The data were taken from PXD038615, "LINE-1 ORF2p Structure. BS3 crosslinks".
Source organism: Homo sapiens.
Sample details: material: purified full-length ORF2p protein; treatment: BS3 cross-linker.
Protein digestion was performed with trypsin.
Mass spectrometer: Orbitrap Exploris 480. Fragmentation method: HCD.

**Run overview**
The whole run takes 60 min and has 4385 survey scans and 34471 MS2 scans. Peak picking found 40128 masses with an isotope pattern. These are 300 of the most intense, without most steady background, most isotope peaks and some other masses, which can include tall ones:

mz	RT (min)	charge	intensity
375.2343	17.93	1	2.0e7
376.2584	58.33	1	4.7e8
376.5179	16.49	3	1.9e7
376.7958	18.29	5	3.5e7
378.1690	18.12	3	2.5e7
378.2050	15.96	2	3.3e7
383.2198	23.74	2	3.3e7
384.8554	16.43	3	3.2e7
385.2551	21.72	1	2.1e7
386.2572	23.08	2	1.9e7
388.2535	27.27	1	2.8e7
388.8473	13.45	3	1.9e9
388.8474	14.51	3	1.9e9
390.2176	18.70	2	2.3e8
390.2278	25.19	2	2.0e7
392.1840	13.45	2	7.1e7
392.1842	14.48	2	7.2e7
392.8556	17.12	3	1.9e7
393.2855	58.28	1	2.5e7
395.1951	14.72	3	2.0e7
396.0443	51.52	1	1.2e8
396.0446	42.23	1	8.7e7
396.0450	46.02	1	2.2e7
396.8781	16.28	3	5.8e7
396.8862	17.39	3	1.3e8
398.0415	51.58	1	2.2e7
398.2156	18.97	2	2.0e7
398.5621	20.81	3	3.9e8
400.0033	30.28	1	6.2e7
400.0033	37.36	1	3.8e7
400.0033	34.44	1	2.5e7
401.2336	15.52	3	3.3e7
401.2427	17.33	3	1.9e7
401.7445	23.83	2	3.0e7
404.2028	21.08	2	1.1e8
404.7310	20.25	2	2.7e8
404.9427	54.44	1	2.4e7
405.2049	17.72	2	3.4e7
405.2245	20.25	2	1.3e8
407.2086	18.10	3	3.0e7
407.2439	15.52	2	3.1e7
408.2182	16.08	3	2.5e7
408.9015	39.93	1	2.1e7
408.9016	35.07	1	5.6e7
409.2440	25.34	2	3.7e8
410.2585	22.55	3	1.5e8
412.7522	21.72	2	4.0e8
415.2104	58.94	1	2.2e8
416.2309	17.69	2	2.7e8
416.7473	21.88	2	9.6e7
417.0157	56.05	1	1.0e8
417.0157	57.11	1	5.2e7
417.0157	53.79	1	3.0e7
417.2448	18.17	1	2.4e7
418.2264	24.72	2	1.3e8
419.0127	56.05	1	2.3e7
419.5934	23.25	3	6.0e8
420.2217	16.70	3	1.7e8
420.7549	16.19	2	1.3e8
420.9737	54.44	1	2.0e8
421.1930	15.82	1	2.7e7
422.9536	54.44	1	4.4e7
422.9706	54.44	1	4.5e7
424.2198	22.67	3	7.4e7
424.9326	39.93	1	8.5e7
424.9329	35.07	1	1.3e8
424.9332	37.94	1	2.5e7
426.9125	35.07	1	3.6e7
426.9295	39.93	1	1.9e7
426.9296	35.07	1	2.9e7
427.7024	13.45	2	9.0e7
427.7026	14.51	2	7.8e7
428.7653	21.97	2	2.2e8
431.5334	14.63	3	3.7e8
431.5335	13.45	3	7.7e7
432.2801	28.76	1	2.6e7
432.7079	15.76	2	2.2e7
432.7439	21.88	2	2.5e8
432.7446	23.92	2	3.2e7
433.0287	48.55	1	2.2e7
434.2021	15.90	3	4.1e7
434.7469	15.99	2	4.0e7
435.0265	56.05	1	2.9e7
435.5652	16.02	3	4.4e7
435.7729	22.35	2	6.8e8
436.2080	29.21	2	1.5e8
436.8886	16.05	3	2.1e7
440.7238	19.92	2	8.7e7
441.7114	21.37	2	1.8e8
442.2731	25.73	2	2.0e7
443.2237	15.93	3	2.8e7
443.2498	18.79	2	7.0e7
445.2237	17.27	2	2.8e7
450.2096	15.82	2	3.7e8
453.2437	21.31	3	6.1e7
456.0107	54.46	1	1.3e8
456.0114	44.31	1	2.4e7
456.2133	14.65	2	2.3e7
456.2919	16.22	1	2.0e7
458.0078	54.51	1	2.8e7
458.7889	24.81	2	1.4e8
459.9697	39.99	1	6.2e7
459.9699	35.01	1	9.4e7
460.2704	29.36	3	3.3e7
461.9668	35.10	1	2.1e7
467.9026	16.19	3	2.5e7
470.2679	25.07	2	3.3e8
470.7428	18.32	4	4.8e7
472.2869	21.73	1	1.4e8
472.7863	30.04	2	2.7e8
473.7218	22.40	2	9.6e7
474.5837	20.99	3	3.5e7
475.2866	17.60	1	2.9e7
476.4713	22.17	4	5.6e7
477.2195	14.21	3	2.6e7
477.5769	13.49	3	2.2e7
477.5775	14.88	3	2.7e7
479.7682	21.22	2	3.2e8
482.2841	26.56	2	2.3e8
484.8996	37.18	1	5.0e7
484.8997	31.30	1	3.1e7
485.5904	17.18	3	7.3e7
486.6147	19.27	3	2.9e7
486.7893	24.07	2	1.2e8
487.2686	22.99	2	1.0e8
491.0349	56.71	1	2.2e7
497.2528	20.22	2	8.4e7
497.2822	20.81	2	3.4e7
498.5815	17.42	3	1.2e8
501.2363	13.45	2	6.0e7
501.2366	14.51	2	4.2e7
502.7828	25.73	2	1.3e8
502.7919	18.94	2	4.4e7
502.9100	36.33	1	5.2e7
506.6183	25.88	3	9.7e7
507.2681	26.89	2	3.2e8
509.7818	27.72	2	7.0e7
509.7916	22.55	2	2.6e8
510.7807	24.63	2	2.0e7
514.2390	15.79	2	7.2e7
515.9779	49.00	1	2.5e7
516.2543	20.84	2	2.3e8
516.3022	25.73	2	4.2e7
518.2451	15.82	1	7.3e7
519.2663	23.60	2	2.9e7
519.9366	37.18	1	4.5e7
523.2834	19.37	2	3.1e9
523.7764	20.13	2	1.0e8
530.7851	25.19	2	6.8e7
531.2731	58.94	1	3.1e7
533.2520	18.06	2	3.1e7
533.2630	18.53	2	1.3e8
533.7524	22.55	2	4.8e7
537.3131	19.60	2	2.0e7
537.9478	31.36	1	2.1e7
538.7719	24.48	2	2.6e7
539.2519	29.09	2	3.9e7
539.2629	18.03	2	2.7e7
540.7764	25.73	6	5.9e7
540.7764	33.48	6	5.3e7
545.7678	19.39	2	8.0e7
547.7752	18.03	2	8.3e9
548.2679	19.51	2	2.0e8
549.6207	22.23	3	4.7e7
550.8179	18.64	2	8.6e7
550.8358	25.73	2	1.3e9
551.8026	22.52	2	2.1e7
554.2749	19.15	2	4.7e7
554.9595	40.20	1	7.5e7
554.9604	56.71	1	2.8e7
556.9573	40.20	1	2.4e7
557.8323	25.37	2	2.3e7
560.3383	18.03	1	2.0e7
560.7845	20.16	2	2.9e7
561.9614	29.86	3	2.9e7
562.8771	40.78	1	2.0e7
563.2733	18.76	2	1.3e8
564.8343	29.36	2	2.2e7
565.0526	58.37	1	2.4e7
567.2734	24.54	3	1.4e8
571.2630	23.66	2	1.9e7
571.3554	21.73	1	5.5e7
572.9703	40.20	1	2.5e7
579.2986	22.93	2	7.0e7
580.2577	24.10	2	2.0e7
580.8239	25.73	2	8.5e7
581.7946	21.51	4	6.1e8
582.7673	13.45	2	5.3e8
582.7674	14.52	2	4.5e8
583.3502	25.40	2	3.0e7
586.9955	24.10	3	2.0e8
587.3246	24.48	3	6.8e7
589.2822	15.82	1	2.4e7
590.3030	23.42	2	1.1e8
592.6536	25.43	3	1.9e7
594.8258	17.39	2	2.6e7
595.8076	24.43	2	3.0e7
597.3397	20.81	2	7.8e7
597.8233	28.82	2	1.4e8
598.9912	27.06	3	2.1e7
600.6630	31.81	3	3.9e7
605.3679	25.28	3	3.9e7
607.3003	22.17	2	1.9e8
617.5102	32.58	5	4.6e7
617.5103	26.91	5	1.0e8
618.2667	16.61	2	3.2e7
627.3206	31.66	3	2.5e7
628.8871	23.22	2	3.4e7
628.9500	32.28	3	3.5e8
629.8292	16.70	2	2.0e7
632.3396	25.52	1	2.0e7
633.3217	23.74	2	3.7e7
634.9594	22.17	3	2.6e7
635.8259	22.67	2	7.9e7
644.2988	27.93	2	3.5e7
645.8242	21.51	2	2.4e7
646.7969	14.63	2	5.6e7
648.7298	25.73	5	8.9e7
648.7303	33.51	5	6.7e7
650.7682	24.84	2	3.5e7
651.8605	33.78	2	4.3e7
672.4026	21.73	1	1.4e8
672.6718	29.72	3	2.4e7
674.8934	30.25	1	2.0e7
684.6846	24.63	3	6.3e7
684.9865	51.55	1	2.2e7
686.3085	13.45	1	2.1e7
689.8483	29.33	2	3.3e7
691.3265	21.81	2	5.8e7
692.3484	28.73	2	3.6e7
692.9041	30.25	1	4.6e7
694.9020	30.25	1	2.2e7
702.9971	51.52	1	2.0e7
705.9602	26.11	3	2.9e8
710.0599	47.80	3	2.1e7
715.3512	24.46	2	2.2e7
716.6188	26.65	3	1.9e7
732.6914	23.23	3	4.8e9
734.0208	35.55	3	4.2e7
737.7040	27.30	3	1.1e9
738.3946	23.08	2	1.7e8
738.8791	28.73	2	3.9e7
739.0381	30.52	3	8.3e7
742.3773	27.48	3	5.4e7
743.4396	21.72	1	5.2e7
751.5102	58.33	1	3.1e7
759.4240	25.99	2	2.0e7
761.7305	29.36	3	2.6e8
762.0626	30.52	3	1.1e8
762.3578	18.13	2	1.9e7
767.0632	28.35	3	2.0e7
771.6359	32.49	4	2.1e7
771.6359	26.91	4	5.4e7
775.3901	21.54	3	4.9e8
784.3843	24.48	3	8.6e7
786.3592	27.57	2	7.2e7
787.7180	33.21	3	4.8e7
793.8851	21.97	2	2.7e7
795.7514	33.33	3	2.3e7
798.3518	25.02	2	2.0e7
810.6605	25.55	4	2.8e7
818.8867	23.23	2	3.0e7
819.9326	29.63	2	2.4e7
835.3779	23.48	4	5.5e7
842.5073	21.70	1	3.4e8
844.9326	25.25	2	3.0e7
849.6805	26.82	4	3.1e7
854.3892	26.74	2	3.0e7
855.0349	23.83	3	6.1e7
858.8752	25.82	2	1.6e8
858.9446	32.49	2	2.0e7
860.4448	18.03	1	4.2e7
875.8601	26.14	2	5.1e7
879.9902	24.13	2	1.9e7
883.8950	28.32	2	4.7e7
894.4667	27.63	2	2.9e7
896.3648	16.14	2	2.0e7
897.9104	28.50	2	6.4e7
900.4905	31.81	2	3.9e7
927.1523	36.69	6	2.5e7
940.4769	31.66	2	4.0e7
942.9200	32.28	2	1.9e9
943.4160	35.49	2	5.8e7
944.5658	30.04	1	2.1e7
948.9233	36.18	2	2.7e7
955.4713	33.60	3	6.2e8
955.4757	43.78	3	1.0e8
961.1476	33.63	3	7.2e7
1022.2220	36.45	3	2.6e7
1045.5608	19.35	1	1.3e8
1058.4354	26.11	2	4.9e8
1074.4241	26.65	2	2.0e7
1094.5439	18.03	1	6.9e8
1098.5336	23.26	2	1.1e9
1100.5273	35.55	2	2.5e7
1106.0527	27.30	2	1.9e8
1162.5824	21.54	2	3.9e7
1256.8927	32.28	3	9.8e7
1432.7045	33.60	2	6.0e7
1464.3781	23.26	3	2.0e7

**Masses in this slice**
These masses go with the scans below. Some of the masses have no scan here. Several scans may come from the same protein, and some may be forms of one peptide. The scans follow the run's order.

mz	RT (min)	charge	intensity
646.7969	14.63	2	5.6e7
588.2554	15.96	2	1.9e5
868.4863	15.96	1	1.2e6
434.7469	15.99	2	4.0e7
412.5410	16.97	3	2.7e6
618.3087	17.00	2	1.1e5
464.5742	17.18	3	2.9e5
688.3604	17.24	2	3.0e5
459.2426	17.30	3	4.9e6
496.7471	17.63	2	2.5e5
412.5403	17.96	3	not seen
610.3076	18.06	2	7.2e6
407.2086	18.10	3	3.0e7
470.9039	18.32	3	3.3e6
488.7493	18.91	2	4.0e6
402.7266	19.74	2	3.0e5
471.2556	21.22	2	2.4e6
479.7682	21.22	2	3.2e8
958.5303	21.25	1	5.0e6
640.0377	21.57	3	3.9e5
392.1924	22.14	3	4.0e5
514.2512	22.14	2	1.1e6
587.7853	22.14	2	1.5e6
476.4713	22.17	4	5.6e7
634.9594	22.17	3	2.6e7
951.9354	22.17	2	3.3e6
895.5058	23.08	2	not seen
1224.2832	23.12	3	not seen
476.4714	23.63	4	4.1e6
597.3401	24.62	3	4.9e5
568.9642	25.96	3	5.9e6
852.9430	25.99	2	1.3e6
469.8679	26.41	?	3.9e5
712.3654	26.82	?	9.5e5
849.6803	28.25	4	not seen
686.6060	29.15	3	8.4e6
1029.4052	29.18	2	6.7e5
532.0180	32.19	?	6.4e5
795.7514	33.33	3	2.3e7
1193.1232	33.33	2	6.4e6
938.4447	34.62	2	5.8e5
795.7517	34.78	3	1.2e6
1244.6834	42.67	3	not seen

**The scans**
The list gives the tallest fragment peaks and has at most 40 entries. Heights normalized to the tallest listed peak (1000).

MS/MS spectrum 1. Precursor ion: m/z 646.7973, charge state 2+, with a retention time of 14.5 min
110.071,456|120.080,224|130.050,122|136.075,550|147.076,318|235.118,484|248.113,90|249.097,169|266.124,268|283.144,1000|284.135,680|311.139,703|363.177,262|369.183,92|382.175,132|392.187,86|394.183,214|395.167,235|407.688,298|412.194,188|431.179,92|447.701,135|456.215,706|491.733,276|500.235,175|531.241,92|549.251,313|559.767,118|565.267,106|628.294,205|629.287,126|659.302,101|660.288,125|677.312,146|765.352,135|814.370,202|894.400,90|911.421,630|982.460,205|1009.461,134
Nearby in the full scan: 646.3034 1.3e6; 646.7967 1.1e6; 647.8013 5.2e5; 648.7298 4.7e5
Peptide call: no reliable match

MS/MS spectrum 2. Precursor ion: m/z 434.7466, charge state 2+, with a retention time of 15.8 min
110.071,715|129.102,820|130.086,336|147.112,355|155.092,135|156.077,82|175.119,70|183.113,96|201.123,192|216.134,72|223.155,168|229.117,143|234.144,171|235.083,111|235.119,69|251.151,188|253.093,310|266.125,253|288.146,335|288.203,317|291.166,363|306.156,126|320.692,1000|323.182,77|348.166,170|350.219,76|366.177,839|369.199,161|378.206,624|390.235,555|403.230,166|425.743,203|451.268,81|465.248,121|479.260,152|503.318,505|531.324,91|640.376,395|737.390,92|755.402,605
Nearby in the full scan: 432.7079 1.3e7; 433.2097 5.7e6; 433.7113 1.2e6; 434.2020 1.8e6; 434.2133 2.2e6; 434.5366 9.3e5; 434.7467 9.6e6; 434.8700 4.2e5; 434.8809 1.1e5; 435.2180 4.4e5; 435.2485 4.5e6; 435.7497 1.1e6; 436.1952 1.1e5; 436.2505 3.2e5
Peptide call: IDHIVGSK (almost certain, 99%)
Source protein: LINE-1 retrotransposable element ORF2 protein (O00370)
Annotated peaks:
110.07  H immonium
129.10  y1-H2O
130.09  y1-NH3
147.11  y1
201.12  a2
216.13  y2-H2O
223.16  internal HI-CO
229.12  b2
234.14  y2
251.15  internal HI
253.09  internal DH
291.17  y3
320.69  y6²⁺
348.17  b3-H2O
350.22  internal HIV
366.18  b3
369.20  y7-H2O²⁺
378.21  y7²⁺
390.24  y4
425.74  prec-H2O²⁺
451.27  a4
465.25  internal DHIV
479.26  b4
503.32  y5
640.38  y6
737.39  y7-H2O
755.40  y7

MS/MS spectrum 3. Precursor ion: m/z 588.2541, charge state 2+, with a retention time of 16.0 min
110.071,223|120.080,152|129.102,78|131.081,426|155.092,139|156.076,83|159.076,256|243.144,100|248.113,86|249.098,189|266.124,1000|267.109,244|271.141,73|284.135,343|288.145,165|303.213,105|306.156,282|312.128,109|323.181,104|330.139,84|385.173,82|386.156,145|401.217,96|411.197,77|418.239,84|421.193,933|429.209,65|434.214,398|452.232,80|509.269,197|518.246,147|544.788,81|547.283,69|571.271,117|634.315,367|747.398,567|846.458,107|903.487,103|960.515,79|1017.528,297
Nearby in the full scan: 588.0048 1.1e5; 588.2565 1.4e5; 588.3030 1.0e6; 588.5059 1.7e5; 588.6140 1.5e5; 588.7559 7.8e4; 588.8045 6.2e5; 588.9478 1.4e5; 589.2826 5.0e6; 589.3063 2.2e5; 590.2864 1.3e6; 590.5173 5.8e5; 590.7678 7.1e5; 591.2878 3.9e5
Peptide call: no peptide assigned

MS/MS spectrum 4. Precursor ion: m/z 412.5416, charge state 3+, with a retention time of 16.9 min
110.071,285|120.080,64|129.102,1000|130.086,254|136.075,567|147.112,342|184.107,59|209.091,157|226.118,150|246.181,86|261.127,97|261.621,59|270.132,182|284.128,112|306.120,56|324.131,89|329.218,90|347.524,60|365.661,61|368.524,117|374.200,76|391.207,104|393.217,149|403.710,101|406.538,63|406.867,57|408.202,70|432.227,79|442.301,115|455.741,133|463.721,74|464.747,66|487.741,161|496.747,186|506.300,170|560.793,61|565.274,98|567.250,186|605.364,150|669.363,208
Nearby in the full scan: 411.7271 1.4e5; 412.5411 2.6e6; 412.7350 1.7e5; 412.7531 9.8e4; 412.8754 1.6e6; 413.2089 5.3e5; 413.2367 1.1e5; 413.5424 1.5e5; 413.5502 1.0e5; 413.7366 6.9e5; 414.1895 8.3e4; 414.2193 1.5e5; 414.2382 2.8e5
Peptide call: DKEGHYIM(ox)VK (almost certain, 99%)
Source protein: LINE-1 retrotransposable element ORF2 protein (O00370)
Annotated peaks:
110.07  H immonium
129.10  y1-H2O
130.09  y1-NH3
136.08  Y immonium
147.11  y1
226.12  b2-H2O
246.18  y2
261.13  internal IM(ox)
284.13  b5²⁺
306.12  internal EGH-H2O
324.13  internal EGH
329.22  y3-CH4SO
365.66  b6²⁺
374.20  y9³⁺
391.21  prec-CH4SO³⁺
393.22  y3
403.71  y6²⁺
406.54  prec-H2O³⁺
406.87  prec-NH3³⁺
432.23  y7²⁺
442.30  y4-CH4SO
464.75  y8-CH4SO²⁺
487.74  y8-H2O²⁺
496.75  y8²⁺
506.30  y4
560.79  y9²⁺
567.25  b5
605.36  y5-CH4SO
669.36  y5

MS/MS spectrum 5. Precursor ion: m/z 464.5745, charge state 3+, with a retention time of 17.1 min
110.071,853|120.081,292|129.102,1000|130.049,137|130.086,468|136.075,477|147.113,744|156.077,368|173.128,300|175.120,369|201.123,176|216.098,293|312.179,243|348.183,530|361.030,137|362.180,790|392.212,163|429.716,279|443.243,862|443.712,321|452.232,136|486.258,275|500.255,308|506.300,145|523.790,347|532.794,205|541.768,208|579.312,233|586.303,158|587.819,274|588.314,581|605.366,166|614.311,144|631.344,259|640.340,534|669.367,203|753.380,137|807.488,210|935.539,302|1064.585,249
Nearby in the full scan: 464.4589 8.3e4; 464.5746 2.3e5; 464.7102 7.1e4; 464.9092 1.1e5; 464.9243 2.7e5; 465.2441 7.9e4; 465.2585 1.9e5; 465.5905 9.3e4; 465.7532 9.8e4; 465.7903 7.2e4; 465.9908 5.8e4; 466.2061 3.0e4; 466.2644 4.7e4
Compared with scan 4, this peptide measures about 156.10 Da heavier. Recurring here: that scan's y1, y4 and y5. Moved by the same mass, divided by the ion's charge: scan 4's b5²⁺ to 362.18 (b6²⁺ here), b6²⁺ to 443.71 (b7²⁺ here).
Peptide call: RDKEGHYIM(ox)VK (almost certain, 99%)
Source protein: LINE-1 retrotransposable element ORF2 protein (O00370)
Annotated peaks:
110.07  H immonium
129.10  y1-H2O
130.09  y1-NH3
136.08  Y immonium
147.11  y1
362.18  b6²⁺
443.24  prec-CH4SO³⁺
443.71  b7²⁺
500.26  b8²⁺
506.30  y4
605.37  y5-CH4SO
669.37  y5

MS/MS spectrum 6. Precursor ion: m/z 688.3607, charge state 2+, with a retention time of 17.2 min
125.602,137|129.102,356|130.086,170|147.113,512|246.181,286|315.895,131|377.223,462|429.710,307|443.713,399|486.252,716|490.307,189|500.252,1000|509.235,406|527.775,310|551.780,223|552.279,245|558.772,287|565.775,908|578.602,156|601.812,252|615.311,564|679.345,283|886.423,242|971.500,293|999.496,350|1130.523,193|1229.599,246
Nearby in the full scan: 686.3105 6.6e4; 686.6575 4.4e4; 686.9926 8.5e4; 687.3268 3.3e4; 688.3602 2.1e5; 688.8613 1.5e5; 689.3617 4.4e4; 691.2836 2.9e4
Against scan 5, this peptide measures about 15.99 Da lighter. The peaks in common include that scan's b7²⁺, b8²⁺ and y1. Shifted by that mass: scan 5's y4 to 490.31.
Peptide call: RDKEGHYIMVK (highly likely, 90%)
Source protein: LINE-1 retrotransposable element ORF2 protein (O00370)
Annotated peaks:
129.10  y1-H2O
130.09  y1-NH3
147.11  y1
246.18  y2
377.22  y3
443.71  b7²⁺
490.31  y4
500.25  b8²⁺
565.78  b9²⁺
615.31  b10²⁺
679.35  prec-H2O²⁺
886.42  b7
971.50  a8
999.50  b8
1130.52  b9
1229.60  b10

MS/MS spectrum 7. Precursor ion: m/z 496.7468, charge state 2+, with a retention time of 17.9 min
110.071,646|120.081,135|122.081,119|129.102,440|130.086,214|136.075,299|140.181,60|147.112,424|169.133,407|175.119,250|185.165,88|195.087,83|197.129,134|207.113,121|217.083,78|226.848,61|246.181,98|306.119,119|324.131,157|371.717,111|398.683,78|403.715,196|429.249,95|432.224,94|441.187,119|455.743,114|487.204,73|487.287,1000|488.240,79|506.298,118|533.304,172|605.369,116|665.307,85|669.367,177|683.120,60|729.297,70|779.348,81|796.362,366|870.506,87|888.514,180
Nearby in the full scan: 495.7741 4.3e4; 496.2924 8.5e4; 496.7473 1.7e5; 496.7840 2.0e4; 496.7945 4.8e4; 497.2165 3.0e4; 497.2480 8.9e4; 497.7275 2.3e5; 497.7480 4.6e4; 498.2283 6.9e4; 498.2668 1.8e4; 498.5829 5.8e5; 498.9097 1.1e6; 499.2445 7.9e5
Against scan 4, this peptide measures about 243.12 Da lighter. Shared peaks include scan 4's y1, y2, y4, y5, y6²⁺ and y7²⁺. Moved by the same mass: that scan's b5 to 324.13 (b3 here).
Peptide call: EGHYIM(ox)VK (almost certain, 99%)
Source protein: LINE-1 retrotransposable element ORF2 protein (O00370)
Annotated peaks:
110.07  H immonium
129.10  y1-H2O
130.09  y1-NH3
136.08  Y immonium
147.11  y1
246.18  y2
306.12  b3-H2O
324.13  b3
371.72  y6-CH4SO²⁺
403.72  y6²⁺
432.22  y7²⁺
488.24  prec-NH3²⁺
506.30  y4
605.37  y5-CH4SO
669.37  y5
729.30  b6-H2O

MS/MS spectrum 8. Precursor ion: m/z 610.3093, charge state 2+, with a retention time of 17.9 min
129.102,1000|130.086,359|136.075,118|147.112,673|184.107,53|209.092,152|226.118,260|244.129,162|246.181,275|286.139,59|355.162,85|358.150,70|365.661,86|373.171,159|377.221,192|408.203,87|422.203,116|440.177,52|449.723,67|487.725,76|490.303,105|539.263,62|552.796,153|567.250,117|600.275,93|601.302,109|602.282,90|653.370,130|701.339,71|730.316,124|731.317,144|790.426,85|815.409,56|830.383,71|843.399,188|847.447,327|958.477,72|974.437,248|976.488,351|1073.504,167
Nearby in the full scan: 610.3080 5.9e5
Compared with scan 4, this peptide measures about 16.00 Da lighter. Shared peaks include scan 4's b5, b6²⁺, y1 and y2. Moved by the same mass, divided by the ion's charge: scan 4's y3 to 377.22, y4 to 490.30, y5 to 653.37, y9²⁺ to 552.80.
Peptide call: DKEGHYIMVK (almost certain, 99%)
Source protein: LINE-1 retrotransposable element ORF2 protein (O00370)
Annotated peaks:
129.10  y1-H2O
130.09  y1-NH3
136.08  Y immonium
147.11  y1
226.12  b2-H2O
244.13  b2
246.18  y2
355.16  b3-H2O
358.15  internal GHY
365.66  b6²⁺
373.17  b3
377.22  y3
422.20  b7²⁺
487.73  b8²⁺
490.30  y4
552.80  y9²⁺
567.25  b5
601.30  prec-H2O²⁺
653.37  y5
730.32  b6
790.43  y6
843.40  b7
847.45  y7
958.48  y8-H2O
974.44  b8
976.49  y8
1073.50  b9

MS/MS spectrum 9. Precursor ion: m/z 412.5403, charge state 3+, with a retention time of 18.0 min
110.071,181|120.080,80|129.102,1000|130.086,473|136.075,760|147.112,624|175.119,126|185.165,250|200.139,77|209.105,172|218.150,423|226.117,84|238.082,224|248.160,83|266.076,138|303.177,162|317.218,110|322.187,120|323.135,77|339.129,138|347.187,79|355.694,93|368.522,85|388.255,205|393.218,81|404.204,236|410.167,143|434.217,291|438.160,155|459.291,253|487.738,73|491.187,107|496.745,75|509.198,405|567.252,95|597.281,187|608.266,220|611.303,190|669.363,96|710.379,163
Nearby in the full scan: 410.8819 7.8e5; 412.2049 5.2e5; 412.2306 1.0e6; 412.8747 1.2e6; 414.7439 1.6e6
Same precursor as scan 4. The peaks in common include scan 4's b5, y1, y3, y5 and y8²⁺.
Peptide call: DKEGHYIM(ox)VK (highly likely, 90%)
Source protein: LINE-1 retrotransposable element ORF2 protein (O00370)
Annotated peaks:
110.07  H immonium
129.10  y1-H2O
130.09  y1-NH3
136.08  Y immonium
147.11  y1
226.12  b2-H2O
393.22  y3
487.74  y8-H2O²⁺
496.75  y8²⁺
567.25  b5
669.36  y5

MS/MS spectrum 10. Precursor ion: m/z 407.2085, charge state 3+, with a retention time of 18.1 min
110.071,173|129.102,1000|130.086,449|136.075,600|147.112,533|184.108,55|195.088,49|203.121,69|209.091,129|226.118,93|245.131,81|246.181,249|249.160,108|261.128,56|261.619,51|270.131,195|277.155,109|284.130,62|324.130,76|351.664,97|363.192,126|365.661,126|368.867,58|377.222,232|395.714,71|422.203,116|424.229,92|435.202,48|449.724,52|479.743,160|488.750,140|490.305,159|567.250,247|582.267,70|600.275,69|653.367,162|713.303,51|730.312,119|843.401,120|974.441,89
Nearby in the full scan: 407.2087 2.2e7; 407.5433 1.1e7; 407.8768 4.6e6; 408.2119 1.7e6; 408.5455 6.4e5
Same neutral mass as scan 8, in a different charge state and at about the same time. The peaks in common include scan 8's b7, b7²⁺, b8, y1, y2, y3, y4 and y5.
Peptide call: DKEGHYIMVK (almost certain, 99%)
Source protein: LINE-1 retrotransposable element ORF2 protein (O00370)
Annotated peaks:
110.07  H immonium
129.10  y1-H2O
130.09  y1-NH3
136.08  Y immonium
147.11  y1
195.09  internal GH
226.12  b2-H2O
245.13  internal IM
246.18  y2
249.16  internal YI-CO
277.16  internal YI
284.13  b5²⁺
324.13  internal EGH
365.66  b6²⁺
368.87  y9³⁺
377.22  y3
395.71  y6²⁺
422.20  b7²⁺
424.23  y7²⁺
479.74  y8-H2O²⁺
488.75  y8²⁺
490.31  y4
567.25  b5
653.37  y5
730.31  b6
843.40  b7
974.44  b8

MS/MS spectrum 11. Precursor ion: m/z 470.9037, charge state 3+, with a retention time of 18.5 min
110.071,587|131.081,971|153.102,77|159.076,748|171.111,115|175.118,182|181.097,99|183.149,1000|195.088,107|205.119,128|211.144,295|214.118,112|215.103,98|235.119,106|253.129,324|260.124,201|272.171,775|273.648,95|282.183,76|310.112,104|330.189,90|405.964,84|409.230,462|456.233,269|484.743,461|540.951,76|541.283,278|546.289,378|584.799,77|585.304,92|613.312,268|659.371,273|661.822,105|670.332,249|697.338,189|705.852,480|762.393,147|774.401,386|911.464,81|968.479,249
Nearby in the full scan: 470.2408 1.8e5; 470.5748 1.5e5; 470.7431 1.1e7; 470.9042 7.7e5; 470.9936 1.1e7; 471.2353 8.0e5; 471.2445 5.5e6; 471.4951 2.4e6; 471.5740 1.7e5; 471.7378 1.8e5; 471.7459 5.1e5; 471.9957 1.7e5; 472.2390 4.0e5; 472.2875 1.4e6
Peptide call: unidentified

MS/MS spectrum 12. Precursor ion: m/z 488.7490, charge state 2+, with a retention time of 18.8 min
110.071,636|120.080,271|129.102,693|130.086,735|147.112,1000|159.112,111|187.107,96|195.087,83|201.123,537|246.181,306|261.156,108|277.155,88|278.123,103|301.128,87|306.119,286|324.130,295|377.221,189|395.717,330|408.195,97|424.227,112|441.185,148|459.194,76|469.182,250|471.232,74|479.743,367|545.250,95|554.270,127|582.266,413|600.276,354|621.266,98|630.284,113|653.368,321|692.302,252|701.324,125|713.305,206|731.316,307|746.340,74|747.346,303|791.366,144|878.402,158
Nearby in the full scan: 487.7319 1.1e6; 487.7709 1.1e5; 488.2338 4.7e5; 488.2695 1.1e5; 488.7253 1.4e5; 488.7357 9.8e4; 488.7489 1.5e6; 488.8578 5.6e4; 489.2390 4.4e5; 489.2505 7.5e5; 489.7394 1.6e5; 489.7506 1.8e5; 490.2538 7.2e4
Relative to scan 7, this peptide measures about 16.00 Da lighter. Recurring here: scan 7's b3, y1 and y2. Moved by the same mass, divided by the ion's charge: scan 7's y5 to 653.37, y6²⁺ to 395.72, y7²⁺ to 424.23.
Peptide call: EGHYIMVK (almost certain, 99%)
Source protein: LINE-1 retrotransposable element ORF2 protein (O00370)
Annotated peaks:
110.07  H immonium
129.10  y1-H2O
130.09  y1-NH3
147.11  y1
195.09  internal GH
246.18  y2
277.16  internal YI
301.13  internal HY
306.12  b3-H2O
324.13  b3
377.22  y3
395.72  y6²⁺
408.20  internal YIM
424.23  y7²⁺
469.18  b4-H2O
471.23  internal GHYI
479.74  prec-H2O²⁺
545.25  internal HYIM
582.27  b5-H2O
600.28  b5
653.37  y5
713.31  b6-H2O
731.32  b6

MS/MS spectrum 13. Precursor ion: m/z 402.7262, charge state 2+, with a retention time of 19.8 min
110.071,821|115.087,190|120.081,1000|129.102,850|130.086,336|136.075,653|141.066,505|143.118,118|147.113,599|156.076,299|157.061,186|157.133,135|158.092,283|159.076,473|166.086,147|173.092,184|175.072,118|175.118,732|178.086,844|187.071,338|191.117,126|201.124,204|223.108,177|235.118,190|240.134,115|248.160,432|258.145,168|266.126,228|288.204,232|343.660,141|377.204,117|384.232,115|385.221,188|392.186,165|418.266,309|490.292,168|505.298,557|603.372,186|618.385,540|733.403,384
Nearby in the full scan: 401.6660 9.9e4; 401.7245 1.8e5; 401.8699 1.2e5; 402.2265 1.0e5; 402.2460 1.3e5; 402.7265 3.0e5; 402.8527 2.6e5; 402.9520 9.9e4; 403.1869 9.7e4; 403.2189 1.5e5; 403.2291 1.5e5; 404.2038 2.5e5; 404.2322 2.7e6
Peptide call: ADLSGITK (highly likely, 95%)
Source protein: Kallistatin (SERPINA4, P29622)
Annotated peaks:
129.10  y1-H2O
130.09  y1-NH3
147.11  y1
159.08  a2
187.07  b2
201.12  y4-NH3²⁺
240.13  internal LSG-H2O
248.16  y2
258.15  internal LSG
418.27  y4
505.30  y5
618.39  y6
733.40  y7

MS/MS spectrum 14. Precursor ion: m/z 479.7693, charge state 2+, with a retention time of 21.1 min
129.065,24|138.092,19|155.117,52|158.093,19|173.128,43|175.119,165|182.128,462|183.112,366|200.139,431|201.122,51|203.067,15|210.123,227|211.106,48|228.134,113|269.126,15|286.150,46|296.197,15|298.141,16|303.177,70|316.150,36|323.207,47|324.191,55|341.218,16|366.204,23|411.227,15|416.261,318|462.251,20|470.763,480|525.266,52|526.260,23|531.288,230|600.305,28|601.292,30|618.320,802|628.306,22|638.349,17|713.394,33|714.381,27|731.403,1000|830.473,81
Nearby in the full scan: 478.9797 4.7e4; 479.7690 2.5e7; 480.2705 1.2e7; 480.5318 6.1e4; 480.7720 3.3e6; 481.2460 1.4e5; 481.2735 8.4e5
Peptide call: QVLSDLQR (almost certain, 99%)
Source protein: LINE-1 retrotransposable element ORF2 protein (O00370)
Annotated peaks:
158.09  y1-NH3
173.13  internal LS-CO
175.12  y1
183.11  internal LS-H2O
200.14  a2
201.12  internal LS
203.07  internal SD
210.12  b2-H2O
211.11  b2-NH3
228.13  b2
286.15  y2-NH3
298.14  internal LSD-H2O
303.18  y2
316.15  internal LSD
323.21  b3-H2O
324.19  b3-NH3
341.22  b3
366.20  y6²⁺
411.23  b4-NH3
416.26  y3
470.76  prec-H2O²⁺
525.27  b5-H2O
531.29  y4
600.31  y5-H2O
601.29  y5-NH3
618.32  y5
638.35  b6-H2O
713.39  y6-H2O
714.38  y6-NH3
731.40  y6
830.47  y7

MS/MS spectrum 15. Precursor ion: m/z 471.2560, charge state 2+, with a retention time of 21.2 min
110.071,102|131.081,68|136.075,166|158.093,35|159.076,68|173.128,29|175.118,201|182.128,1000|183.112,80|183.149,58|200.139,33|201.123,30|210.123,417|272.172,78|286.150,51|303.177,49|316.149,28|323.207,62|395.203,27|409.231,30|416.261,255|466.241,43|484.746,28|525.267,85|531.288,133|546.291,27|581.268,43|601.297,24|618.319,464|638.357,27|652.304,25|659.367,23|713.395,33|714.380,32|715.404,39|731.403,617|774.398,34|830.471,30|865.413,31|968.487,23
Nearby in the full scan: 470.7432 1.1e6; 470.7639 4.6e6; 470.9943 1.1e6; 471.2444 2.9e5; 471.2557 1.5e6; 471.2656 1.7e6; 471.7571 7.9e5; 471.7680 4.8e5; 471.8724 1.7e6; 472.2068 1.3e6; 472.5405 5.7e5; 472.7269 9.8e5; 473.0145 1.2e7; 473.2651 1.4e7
Against scan 14, the neutral mass is about 17.03 Da lighter. Shared peaks include that scan's y1, y2, y3, y4, y5, y6 and y7.
Peptide call: (pyro)-QVLSDLQR (almost certain, 99%)
Source protein: LINE-1 retrotransposable element ORF2 protein (O00370)
Annotated peaks:
158.09  y1-NH3
173.13  internal LS-CO
175.12  y1
183.11  a2
201.12  internal LS
286.15  y2-NH3
303.18  y2
316.15  internal LSD
416.26  y3
531.29  y4
601.30  y5-NH3
618.32  y5
713.40  y6-H2O
714.38  y6-NH3
731.40  y6
830.47  y7

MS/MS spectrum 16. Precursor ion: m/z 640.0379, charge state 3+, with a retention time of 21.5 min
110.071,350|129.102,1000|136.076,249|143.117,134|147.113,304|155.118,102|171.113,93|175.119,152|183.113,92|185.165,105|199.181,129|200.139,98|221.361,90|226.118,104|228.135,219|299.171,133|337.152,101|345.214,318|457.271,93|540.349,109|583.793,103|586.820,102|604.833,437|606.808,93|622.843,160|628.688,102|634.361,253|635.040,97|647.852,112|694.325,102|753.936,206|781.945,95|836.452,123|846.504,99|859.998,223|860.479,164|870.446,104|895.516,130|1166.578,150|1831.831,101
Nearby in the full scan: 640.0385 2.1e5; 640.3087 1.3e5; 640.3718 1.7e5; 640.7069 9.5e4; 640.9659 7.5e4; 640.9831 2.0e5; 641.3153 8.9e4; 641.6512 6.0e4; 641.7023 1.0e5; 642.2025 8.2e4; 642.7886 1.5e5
Peptide call: KAGVAILVSDKTDFKPTK (highly likely, 90%)
Source protein: LINE-1 retrotransposable element ORF2 protein (O00370)
Annotated peaks:
129.10  y1-H2O
147.11  y1
183.11  b2-NH3
200.14  b2
228.14  internal AGV
299.17  internal AGVA
345.21  y3
540.35  b6
634.36  prec-NH3³⁺
781.95  y14²⁺
836.45  y7
860.00  y16²⁺
895.52  y17²⁺

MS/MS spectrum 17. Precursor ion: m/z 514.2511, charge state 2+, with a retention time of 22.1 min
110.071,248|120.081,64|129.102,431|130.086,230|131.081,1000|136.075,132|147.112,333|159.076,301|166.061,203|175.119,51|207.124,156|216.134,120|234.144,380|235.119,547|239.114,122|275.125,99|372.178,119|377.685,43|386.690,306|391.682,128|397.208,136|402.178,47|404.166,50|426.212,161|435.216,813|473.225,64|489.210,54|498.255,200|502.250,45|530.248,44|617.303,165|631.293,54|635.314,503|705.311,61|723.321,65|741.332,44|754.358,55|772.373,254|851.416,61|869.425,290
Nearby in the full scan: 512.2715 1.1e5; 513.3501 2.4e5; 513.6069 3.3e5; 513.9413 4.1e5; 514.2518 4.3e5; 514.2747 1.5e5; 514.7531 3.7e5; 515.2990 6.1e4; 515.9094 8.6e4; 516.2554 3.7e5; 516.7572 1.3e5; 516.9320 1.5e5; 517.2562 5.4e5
Peptide call: SAPHHTYSK (almost certain, 99%)
Source protein: LINE-1 retrotransposable element ORF2 protein (O00370)
Annotated peaks:
110.07  H immonium
129.10  y1-H2O
130.09  y1-NH3
131.08  a2
136.08  Y immonium
147.11  y1
159.08  b2
207.12  internal PH-CO
216.13  y2-H2O
234.14  y2
235.12  internal PH
239.11  internal HT
275.13  internal HH
372.18  internal PHH
377.69  y6-H2O²⁺
386.69  y6²⁺
397.21  y3
402.18  internal HTY
426.21  y7-H2O²⁺
435.22  y7²⁺
473.23  internal PHHT
489.21  internal HTYS
498.26  y4
502.25  a5
530.25  b5
617.30  y5-H2O
631.29  b6
635.31  y5
723.32  internal PHHTYS
754.36  y6-H2O
772.37  y6
851.42  y7-H2O
869.43  y7

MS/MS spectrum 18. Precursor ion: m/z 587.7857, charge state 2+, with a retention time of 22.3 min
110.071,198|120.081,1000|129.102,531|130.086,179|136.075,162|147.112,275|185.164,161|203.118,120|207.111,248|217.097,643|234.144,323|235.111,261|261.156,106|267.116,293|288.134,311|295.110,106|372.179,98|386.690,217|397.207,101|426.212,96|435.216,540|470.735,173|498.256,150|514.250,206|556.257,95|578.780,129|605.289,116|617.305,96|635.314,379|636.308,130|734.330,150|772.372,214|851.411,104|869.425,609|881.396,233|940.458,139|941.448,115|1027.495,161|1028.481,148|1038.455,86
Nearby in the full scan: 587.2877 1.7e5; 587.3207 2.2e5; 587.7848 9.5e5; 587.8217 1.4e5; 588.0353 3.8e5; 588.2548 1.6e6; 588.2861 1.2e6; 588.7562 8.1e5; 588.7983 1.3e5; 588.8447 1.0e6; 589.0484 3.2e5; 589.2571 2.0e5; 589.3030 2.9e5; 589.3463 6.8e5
Compared with scan 17, the neutral mass is about 147.07 Da heavier. The two peak together, so the shorter may have broken off the longer in the ion source. Shared peaks include that scan's y2, y3, y4, y5, y6, y6²⁺, y7 and y7²⁺.
Peptide call: FSAPHHTYSK (almost certain, 99%)
Source protein: LINE-1 retrotransposable element ORF2 protein (O00370)
Annotated peaks:
110.07  H immonium
120.08  F immonium
129.10  y1-H2O
130.09  y1-NH3
136.08  Y immonium
147.11  y1
207.11  a2
217.10  b2-H2O
234.14  y2
288.13  b3-H2O
372.18  internal PHH
386.69  y6²⁺
397.21  y3
426.21  y7-H2O²⁺
435.22  y7²⁺
470.74  y8²⁺
498.26  y4
514.25  y9²⁺
578.78  prec-H2O²⁺
617.31  y5-H2O
635.31  y5
772.37  y6
851.41  y7-H2O
869.43  y7
940.46  y8
1027.50  y9

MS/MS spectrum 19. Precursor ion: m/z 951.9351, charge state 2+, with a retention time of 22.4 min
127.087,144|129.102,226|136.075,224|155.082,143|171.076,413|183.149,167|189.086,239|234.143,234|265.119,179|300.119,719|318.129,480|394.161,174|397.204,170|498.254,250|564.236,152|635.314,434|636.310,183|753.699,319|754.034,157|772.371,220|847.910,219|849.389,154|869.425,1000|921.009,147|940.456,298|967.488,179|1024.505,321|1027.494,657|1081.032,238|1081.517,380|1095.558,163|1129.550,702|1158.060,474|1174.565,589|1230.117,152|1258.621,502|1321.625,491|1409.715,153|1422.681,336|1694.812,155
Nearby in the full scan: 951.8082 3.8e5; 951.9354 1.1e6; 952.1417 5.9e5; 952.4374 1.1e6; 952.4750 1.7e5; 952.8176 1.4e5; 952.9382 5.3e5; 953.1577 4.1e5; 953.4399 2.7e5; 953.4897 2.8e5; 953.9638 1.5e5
Against scan 18, this peptide measures about 728.30 Da heavier. The two peak together, so the shorter may have broken off the longer in the ion source. Shared peaks include that scan's y2, y3, y4, y5, y6, y7, y8 and y9.
Peptide call: STEYTFFSAPHHTYSK (almost certain, 99%)
Source protein: LINE-1 retrotransposable element ORF2 protein (O00370)
Annotated peaks:
129.10  y1-H2O
136.08  Y immonium
171.08  b2-H2O
189.09  b2
234.14  y2
265.12  internal YT
300.12  b3-H2O
318.13  b3
394.16  internal TEY
397.20  y3
498.25  y4
564.24  b5-H2O
635.31  y5
772.37  y6
849.39  y14-NH3²⁺
869.43  y7
940.46  y8
1027.49  y9
1174.57  y10
1321.63  y11
1422.68  y12

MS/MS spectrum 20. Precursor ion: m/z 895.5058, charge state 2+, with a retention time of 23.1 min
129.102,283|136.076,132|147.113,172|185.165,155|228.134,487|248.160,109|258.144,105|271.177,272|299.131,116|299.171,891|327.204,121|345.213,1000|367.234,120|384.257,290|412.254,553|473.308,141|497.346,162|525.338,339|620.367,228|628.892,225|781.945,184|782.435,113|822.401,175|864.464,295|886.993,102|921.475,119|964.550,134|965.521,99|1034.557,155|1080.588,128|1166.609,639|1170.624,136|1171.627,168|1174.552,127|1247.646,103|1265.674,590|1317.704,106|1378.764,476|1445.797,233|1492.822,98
Relative to scan 16, the neutral mass is about 128.09 Da lighter. Shared peaks include scan 16's y1, y3 and y14²⁺. Shifted by that mass: that scan's b6 to 412.25 (b5 here).
Peptide call: AGVAILVSDKTDFKPTK (almost certain, 99%)
Source protein: LINE-1 retrotransposable element ORF2 protein (O00370)
Annotated peaks:
129.10  y1-H2O
147.11  y1
228.13  b3
248.16  y2
271.18  a4
299.17  b4
327.20  y3-H2O
345.21  y3
384.26  a5
412.25  b5
473.31  y4
497.35  a6
525.34  b6
781.95  y14²⁺
886.99  prec-NH3²⁺
964.55  y8
1166.61  y10
1170.62  b12
1171.63  b12 13C
1265.67  y11
1317.70  b13
1378.76  y12
1445.80  b14

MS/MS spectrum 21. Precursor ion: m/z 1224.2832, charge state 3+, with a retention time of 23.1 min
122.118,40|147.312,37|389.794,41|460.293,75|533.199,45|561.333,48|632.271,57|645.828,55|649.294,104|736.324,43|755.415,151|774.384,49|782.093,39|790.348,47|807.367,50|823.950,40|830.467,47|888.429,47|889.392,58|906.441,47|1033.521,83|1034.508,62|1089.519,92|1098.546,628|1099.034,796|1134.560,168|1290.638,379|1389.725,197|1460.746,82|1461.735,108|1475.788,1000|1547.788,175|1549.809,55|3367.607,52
Peptide call: no reliable match

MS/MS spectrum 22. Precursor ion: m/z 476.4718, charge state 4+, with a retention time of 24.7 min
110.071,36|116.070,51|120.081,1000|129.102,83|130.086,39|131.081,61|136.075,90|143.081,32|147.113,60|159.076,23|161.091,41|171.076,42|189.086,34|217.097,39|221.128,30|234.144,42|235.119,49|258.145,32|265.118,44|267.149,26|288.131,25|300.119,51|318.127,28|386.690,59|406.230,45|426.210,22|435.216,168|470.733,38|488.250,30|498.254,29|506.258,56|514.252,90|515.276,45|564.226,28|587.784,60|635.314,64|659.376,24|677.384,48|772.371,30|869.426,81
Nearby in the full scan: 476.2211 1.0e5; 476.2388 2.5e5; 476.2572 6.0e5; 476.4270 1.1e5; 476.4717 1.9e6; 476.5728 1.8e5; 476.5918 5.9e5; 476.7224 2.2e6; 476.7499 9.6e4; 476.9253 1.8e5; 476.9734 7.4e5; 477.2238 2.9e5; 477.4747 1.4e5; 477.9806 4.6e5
The same neutral mass as scan 19, at another charge, but 2 min later. The peaks in common include scan 19's b2, b3, y2, y4, y5, y6 and y7.
Peptide call: STEYTFFSAPHHTYSK (almost certain, 99%)
Source protein: LINE-1 retrotransposable element ORF2 protein (O00370)
Annotated peaks:
110.07  H immonium
120.08  F immonium
129.10  y1-H2O
130.09  y1-NH3
131.08  internal SA-CO
136.08  Y immonium
147.11  y1
159.08  internal SA
161.09  a2
171.08  b2-H2O
189.09  b2
234.14  y2
235.12  internal PH
265.12  internal YT
300.12  b3-H2O
318.13  b3
386.69  y6²⁺
426.21  y7-H2O²⁺
435.22  y7²⁺
470.73  y8²⁺
498.25  y4
514.25  y9²⁺
564.23  b5-H2O
587.78  y10²⁺
635.31  y5
772.37  y6
869.43  y7

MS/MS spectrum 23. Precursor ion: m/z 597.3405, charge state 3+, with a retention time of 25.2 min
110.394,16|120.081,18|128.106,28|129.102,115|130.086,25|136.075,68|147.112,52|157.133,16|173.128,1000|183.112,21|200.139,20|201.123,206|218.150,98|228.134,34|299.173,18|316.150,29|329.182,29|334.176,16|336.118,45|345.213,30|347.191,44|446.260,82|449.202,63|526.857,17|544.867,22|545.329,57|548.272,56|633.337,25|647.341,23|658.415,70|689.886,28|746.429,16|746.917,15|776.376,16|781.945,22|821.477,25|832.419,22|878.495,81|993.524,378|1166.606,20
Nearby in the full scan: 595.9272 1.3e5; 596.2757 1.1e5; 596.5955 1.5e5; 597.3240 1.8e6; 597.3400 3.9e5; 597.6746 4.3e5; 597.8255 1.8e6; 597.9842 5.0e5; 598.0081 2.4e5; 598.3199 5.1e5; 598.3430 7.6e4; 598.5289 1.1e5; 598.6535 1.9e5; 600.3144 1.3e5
The same neutral mass as scan 20, in a different charge state, but 2 min later. Recurring here: scan 20's b3, b4, y1, y3, y10 and y14²⁺.
Peptide call: AGVAILVSDKTDFKPTK (highly likely, 90%)
Source protein: LINE-1 retrotransposable element ORF2 protein (O00370)
Annotated peaks:
120.08  F immonium
129.10  y1-H2O
130.09  y1-NH3
147.11  y1
200.14  a3
228.13  b3
299.17  b4
345.21  y3
633.34  y11²⁺
689.89  y12²⁺
746.43  y13²⁺
781.95  y14²⁺
1166.61  y10

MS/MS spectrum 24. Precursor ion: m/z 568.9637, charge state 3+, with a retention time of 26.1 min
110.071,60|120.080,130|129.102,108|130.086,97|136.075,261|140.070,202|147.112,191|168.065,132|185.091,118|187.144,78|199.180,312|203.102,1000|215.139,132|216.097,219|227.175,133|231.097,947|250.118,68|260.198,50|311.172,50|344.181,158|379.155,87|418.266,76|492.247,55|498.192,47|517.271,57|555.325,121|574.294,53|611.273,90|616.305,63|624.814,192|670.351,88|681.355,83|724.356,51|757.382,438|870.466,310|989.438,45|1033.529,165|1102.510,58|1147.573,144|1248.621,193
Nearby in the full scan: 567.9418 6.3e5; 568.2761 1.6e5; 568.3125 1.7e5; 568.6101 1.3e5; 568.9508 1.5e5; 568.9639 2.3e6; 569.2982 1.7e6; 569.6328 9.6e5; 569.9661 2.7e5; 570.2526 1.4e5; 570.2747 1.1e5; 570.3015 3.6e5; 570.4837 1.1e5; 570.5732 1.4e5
Peptide call: TEIITNYLSDHSAIK (almost certain, 99%)
Source protein: LINE-1 retrotransposable element ORF2 protein (O00370)
Annotated peaks:
110.07  H immonium
129.10  y1-H2O
130.09  y1-NH3
136.08  Y immonium
147.11  y1
187.14  internal IT-CO
199.18  internal II-CO
203.10  a2
215.14  internal IT
216.10  internal TN
227.18  internal II
231.10  b2
260.20  y2
344.18  b3
418.27  y4
492.25  internal ITNY
517.27  y9²⁺
555.33  y5
574.29  y10²⁺
616.31  y11-NH3²⁺
624.81  y11²⁺
670.35  y6
681.36  y12²⁺
757.38  y7
870.47  y8
1033.53  y9
1147.57  y10
1248.62  y11

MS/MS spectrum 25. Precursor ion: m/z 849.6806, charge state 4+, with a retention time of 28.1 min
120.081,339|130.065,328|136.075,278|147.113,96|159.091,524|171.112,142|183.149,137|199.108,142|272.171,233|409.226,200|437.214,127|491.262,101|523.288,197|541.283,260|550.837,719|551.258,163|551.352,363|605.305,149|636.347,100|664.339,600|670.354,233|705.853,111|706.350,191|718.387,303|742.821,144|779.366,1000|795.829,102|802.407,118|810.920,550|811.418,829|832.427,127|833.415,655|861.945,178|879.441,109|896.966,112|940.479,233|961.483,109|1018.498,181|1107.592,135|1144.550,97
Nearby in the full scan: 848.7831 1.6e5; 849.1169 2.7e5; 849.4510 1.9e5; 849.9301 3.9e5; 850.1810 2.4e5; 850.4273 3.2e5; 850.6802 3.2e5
Peptide call: no peptide assigned

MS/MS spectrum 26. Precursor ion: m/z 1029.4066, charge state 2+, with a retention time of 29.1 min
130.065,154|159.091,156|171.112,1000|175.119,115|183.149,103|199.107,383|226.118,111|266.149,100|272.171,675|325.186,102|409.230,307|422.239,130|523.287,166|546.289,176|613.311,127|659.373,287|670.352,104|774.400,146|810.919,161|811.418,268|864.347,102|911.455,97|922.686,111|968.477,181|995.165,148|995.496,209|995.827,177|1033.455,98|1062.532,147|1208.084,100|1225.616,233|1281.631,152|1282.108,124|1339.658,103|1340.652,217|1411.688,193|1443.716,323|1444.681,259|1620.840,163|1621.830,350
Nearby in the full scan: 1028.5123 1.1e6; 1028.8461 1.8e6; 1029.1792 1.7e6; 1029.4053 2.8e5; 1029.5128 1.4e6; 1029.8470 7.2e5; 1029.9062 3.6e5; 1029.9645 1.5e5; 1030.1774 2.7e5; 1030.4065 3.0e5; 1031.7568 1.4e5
Peptide call: SQDPSVC(mmts)C(mmts)IQETHLTC(mmts)R (about even, 60%); or another sequence or form (about even, 40%)
Source protein: LINE-1 retrotransposable element ORF2 protein (O00370), if the peptide is right
Annotated peaks:
175.12  y1
864.35  y14²⁺
1033.46  y8

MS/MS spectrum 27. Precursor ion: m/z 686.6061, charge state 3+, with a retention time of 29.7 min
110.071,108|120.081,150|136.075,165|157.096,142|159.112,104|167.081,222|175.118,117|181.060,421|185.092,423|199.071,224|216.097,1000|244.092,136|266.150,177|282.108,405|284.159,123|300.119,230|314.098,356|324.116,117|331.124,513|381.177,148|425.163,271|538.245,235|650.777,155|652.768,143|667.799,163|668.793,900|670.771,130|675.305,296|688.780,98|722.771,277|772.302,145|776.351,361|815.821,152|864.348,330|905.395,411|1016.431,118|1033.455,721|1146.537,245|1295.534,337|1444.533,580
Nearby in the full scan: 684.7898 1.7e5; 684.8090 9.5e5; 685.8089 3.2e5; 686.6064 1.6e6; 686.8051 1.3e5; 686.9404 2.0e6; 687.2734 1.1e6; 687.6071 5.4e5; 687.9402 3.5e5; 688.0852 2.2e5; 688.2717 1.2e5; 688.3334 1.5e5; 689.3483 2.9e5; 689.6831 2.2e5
Peptide call: SQDPSVC(mmts)C(mmts)IQETHLTC(mmts)R (almost certain, 99%)
Source protein: LINE-1 retrotransposable element ORF2 protein (O00370)
Annotated peaks:
110.07  H immonium
157.10  internal PS-CO
167.08  internal PS-H2O
175.12  y1
185.09  internal PS
199.07  b2-NH3
216.10  b2
244.09  internal QD
266.15  internal PSV-H2O
282.11  internal DPS-H2O
284.16  internal PSV
300.12  internal DPS
314.10  b3-NH3
324.12  y2
331.12  b3
425.16  y3
538.25  y4
675.31  y5
722.77  y11²⁺
772.30  y12²⁺
776.35  y6
815.82  y13²⁺
864.35  y14²⁺
905.40  y7
1016.43  y8-NH3
1033.46  y8
1146.54  y9
1295.53  y10
1444.53  y11

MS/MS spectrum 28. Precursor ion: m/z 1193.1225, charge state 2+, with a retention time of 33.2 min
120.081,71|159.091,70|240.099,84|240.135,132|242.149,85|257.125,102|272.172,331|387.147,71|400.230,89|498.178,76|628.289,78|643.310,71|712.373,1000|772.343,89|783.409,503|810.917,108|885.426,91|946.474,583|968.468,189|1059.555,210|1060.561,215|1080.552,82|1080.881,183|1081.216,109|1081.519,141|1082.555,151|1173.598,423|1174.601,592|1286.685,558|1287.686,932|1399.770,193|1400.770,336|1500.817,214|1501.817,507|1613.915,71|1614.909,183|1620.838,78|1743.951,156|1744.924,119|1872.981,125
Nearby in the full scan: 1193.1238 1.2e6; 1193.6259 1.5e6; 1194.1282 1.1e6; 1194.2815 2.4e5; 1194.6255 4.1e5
Peptide call: GSIQQEELTILNIYAPNTGAPR (almost certain, 99%)
Source protein: LINE-1 retrotransposable element ORF2 protein (O00370)
Annotated peaks:
240.14  b3-H2O
242.15  internal IQ
257.13  internal QQ
272.17  y2
400.23  y4
643.31  b6
712.37  y7
772.34  b7
783.41  y8
885.43  b8
946.47  y9
968.47  b9-H2O
1059.56  y10
1060.56  y10 13C
1173.60  y11
1174.60  y11 13C
1286.69  y12
1399.77  y13
1500.82  y14

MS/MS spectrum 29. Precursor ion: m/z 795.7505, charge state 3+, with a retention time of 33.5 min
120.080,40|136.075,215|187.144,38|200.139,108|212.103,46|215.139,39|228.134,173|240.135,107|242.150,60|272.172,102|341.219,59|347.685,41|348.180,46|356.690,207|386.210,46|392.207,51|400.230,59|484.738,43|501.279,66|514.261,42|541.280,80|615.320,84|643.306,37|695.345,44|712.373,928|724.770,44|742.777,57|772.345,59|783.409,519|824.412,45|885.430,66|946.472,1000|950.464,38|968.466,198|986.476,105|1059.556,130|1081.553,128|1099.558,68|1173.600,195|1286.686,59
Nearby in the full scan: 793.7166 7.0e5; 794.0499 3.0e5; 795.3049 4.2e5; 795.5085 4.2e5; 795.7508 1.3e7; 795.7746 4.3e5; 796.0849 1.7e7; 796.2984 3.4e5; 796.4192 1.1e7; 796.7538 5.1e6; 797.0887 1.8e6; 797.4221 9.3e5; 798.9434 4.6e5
The same neutral mass as scan 28, at another charge and at about the same time. The peaks in common include that scan's y2, y4, y7, y8, y9, y10, y11 and y12.
Peptide call: GSIQQEELTILNIYAPNTGAPR (almost certain, 99%)
Source protein: LINE-1 retrotransposable element ORF2 protein (O00370)
Annotated peaks:
136.08  Y immonium
187.14  internal LT-CO
200.14  internal LN-CO
212.10  internal PN
215.14  internal LT
228.13  internal LN
240.14  b3-H2O
242.15  internal IQ
272.17  y2
341.22  internal ILN
347.69  y7-H2O²⁺
348.18  y7-NH3²⁺
356.69  y7²⁺
392.21  y8²⁺
400.23  y4
501.28  y5
514.26  b5
615.32  y6
643.31  b6
695.35  y7-NH3
712.37  y7
772.35  b7
783.41  y8
885.43  b8
946.47  y9
968.47  b9-H2O
986.48  b9
1059.56  y10
1081.55  b10-H2O
1099.56  b10
1173.60  y11
1286.69  y12

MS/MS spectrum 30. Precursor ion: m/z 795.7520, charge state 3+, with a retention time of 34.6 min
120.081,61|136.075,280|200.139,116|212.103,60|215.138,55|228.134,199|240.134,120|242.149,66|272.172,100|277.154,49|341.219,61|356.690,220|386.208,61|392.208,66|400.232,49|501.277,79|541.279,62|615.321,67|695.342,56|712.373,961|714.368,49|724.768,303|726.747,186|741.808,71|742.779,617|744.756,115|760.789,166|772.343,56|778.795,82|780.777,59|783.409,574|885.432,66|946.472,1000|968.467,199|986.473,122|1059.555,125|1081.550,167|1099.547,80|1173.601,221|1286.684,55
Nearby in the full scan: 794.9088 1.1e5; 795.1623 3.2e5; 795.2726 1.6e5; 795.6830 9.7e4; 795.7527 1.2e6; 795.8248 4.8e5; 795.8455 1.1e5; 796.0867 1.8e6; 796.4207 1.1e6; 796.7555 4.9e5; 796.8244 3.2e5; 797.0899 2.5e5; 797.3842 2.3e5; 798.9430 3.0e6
The same neutral mass as scan 28, at another charge. Recurring here: scan 28's y2, y4, y7, y8, y9, y10, y11 and y12.
Peptide call: GSIQQEELTILNIYAPNTGAPR (almost certain, 99%)
Source protein: LINE-1 retrotransposable element ORF2 protein (O00370)
Annotated peaks:
136.08  Y immonium
200.14  internal LN-CO
212.10  internal PN
215.14  internal LT
228.13  internal LN
240.13  b3-H2O
242.15  internal IQ
272.17  y2
277.15  internal IY
341.22  internal ILN
356.69  y7²⁺
386.21  b4
392.21  y8²⁺
400.23  y4
501.28  y5
615.32  y6
695.34  y7-NH3
712.37  y7
772.34  b7
783.41  y8
885.43  b8
946.47  y9
968.47  b9-H2O
986.47  b9
1059.56  y10
1081.55  b10-H2O
1173.60  y11
1286.68  y12

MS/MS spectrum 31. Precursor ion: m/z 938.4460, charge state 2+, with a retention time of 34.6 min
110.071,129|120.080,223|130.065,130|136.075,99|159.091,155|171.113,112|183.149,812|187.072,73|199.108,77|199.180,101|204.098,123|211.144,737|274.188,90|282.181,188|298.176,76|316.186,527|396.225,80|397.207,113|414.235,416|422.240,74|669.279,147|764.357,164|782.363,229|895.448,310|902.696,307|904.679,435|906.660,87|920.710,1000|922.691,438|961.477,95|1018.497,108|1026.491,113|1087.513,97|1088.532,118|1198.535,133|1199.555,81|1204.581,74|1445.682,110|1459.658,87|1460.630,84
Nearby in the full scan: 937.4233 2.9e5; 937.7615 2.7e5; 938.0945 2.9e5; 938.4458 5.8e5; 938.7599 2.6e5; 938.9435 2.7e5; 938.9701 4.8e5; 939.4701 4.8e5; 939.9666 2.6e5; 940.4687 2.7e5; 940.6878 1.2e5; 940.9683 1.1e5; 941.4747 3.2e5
Peptide call: DLDSHTLIMGDFNTPLS (almost certain, 99%)
Source protein: LINE-1 retrotransposable element ORF2 protein (O00370)
Annotated peaks:
110.07  H immonium
120.08  F immonium
298.18  y3-H2O
316.19  y3
669.28  b6
764.36  b7-H2O
782.36  b7
895.45  b8
1026.49  b9
1198.54  b11
1445.68  y13
1459.66  b13

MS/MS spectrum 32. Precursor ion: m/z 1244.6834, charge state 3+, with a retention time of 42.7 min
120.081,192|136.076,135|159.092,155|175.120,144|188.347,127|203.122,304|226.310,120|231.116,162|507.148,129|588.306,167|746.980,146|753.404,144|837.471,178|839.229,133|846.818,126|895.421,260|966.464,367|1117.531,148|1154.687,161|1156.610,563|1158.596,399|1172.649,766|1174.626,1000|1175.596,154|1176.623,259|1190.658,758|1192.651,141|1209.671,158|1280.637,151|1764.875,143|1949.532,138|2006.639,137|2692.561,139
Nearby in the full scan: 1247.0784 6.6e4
Peptide call: unassigned

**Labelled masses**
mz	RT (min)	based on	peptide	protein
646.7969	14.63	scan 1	unknown	-
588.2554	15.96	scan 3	unknown	-
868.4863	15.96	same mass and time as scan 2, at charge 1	IDHIVGSK	LINE-1 retrotransposable element ORF2 protein (O00370)
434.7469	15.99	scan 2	IDHIVGSK	LINE-1 retrotransposable element ORF2 protein (O00370)
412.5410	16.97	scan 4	DKEGHYIM(ox)VK	LINE-1 retrotransposable element ORF2 protein (O00370)
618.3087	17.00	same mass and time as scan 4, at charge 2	DKEGHYIM(ox)VK	LINE-1 retrotransposable element ORF2 protein (O00370)
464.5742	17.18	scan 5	RDKEGHYIM(ox)VK	LINE-1 retrotransposable element ORF2 protein (O00370)
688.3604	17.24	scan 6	RDKEGHYIMVK	LINE-1 retrotransposable element ORF2 protein (O00370)
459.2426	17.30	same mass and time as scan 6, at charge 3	RDKEGHYIMVK	LINE-1 retrotransposable element ORF2 protein (O00370)
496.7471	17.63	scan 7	EGHYIM(ox)VK	LINE-1 retrotransposable element ORF2 protein (O00370)
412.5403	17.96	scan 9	DKEGHYIM(ox)VK	LINE-1 retrotransposable element ORF2 protein (O00370)
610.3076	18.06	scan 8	DKEGHYIMVK	LINE-1 retrotransposable element ORF2 protein (O00370)
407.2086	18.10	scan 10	DKEGHYIMVK	LINE-1 retrotransposable element ORF2 protein (O00370)
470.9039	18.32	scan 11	unknown	-
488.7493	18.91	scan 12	EGHYIMVK	LINE-1 retrotransposable element ORF2 protein (O00370)
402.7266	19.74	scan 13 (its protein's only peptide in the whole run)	ADLSGITK	SERPINA4 (rests on one peptide)
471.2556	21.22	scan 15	(pyro)-QVLSDLQR	LINE-1 retrotransposable element ORF2 protein (O00370)
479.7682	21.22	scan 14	QVLSDLQR	LINE-1 retrotransposable element ORF2 protein (O00370)
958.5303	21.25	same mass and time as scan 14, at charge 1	QVLSDLQR	LINE-1 retrotransposable element ORF2 protein (O00370)
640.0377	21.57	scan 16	KAGVAILVSDKTDFKPTK	LINE-1 retrotransposable element ORF2 protein (O00370)
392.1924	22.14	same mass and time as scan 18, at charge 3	FSAPHHTYSK	LINE-1 retrotransposable element ORF2 protein (O00370)
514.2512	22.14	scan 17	SAPHHTYSK	LINE-1 retrotransposable element ORF2 protein (O00370)
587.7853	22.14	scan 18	FSAPHHTYSK	LINE-1 retrotransposable element ORF2 protein (O00370)
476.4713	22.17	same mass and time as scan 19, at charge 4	STEYTFFSAPHHTYSK	LINE-1 retrotransposable element ORF2 protein (O00370)
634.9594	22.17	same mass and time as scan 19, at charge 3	STEYTFFSAPHHTYSK	LINE-1 retrotransposable element ORF2 protein (O00370)
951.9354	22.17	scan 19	STEYTFFSAPHHTYSK	LINE-1 retrotransposable element ORF2 protein (O00370)
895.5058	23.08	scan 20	AGVAILVSDKTDFKPTK	LINE-1 retrotransposable element ORF2 protein (O00370)
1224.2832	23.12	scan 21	unknown	-
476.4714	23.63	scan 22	STEYTFFSAPHHTYSK	LINE-1 retrotransposable element ORF2 protein (O00370)
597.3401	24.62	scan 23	AGVAILVSDKTDFKPTK	LINE-1 retrotransposable element ORF2 protein (O00370)
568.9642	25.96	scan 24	TEIITNYLSDHSAIK	LINE-1 retrotransposable element ORF2 protein (O00370)
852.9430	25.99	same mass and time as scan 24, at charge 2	TEIITNYLSDHSAIK	LINE-1 retrotransposable element ORF2 protein (O00370)
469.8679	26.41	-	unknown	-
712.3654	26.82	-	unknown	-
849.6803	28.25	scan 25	unknown	-
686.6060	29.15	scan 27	SQDPSVC(mmts)C(mmts)IQETHLTC(mmts)R	LINE-1 retrotransposable element ORF2 protein (O00370)
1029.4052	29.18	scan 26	SQDPSVC(mmts)C(mmts)IQETHLTC(mmts)R (uncertain)	LINE-1 retrotransposable element ORF2 protein (O00370), if the peptide is right
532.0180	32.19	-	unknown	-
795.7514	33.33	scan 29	GSIQQEELTILNIYAPNTGAPR	LINE-1 retrotransposable element ORF2 protein (O00370)
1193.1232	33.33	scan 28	GSIQQEELTILNIYAPNTGAPR	LINE-1 retrotransposable element ORF2 protein (O00370)
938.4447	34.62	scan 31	DLDSHTLIMGDFNTPLS	LINE-1 retrotransposable element ORF2 protein (O00370)
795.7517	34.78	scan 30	GSIQQEELTILNIYAPNTGAPR	LINE-1 retrotransposable element ORF2 protein (O00370)
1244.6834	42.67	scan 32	unknown	-

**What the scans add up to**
- Scans 2, 4, 5, 6, 7, 8, 9, 10, 12, 14, 15, 16, 17, 18, 19, 20, 22, 23, 24, 27, 28, 29, 30 and 31: 14 peptides of LINE-1 retrotransposable element ORF2 protein (O00370). These scans cover residues 33-49, 71-88, 91-123, 127-151, 188-211 and 220-234 of its 1275 residues. Scan 26 may belong here too.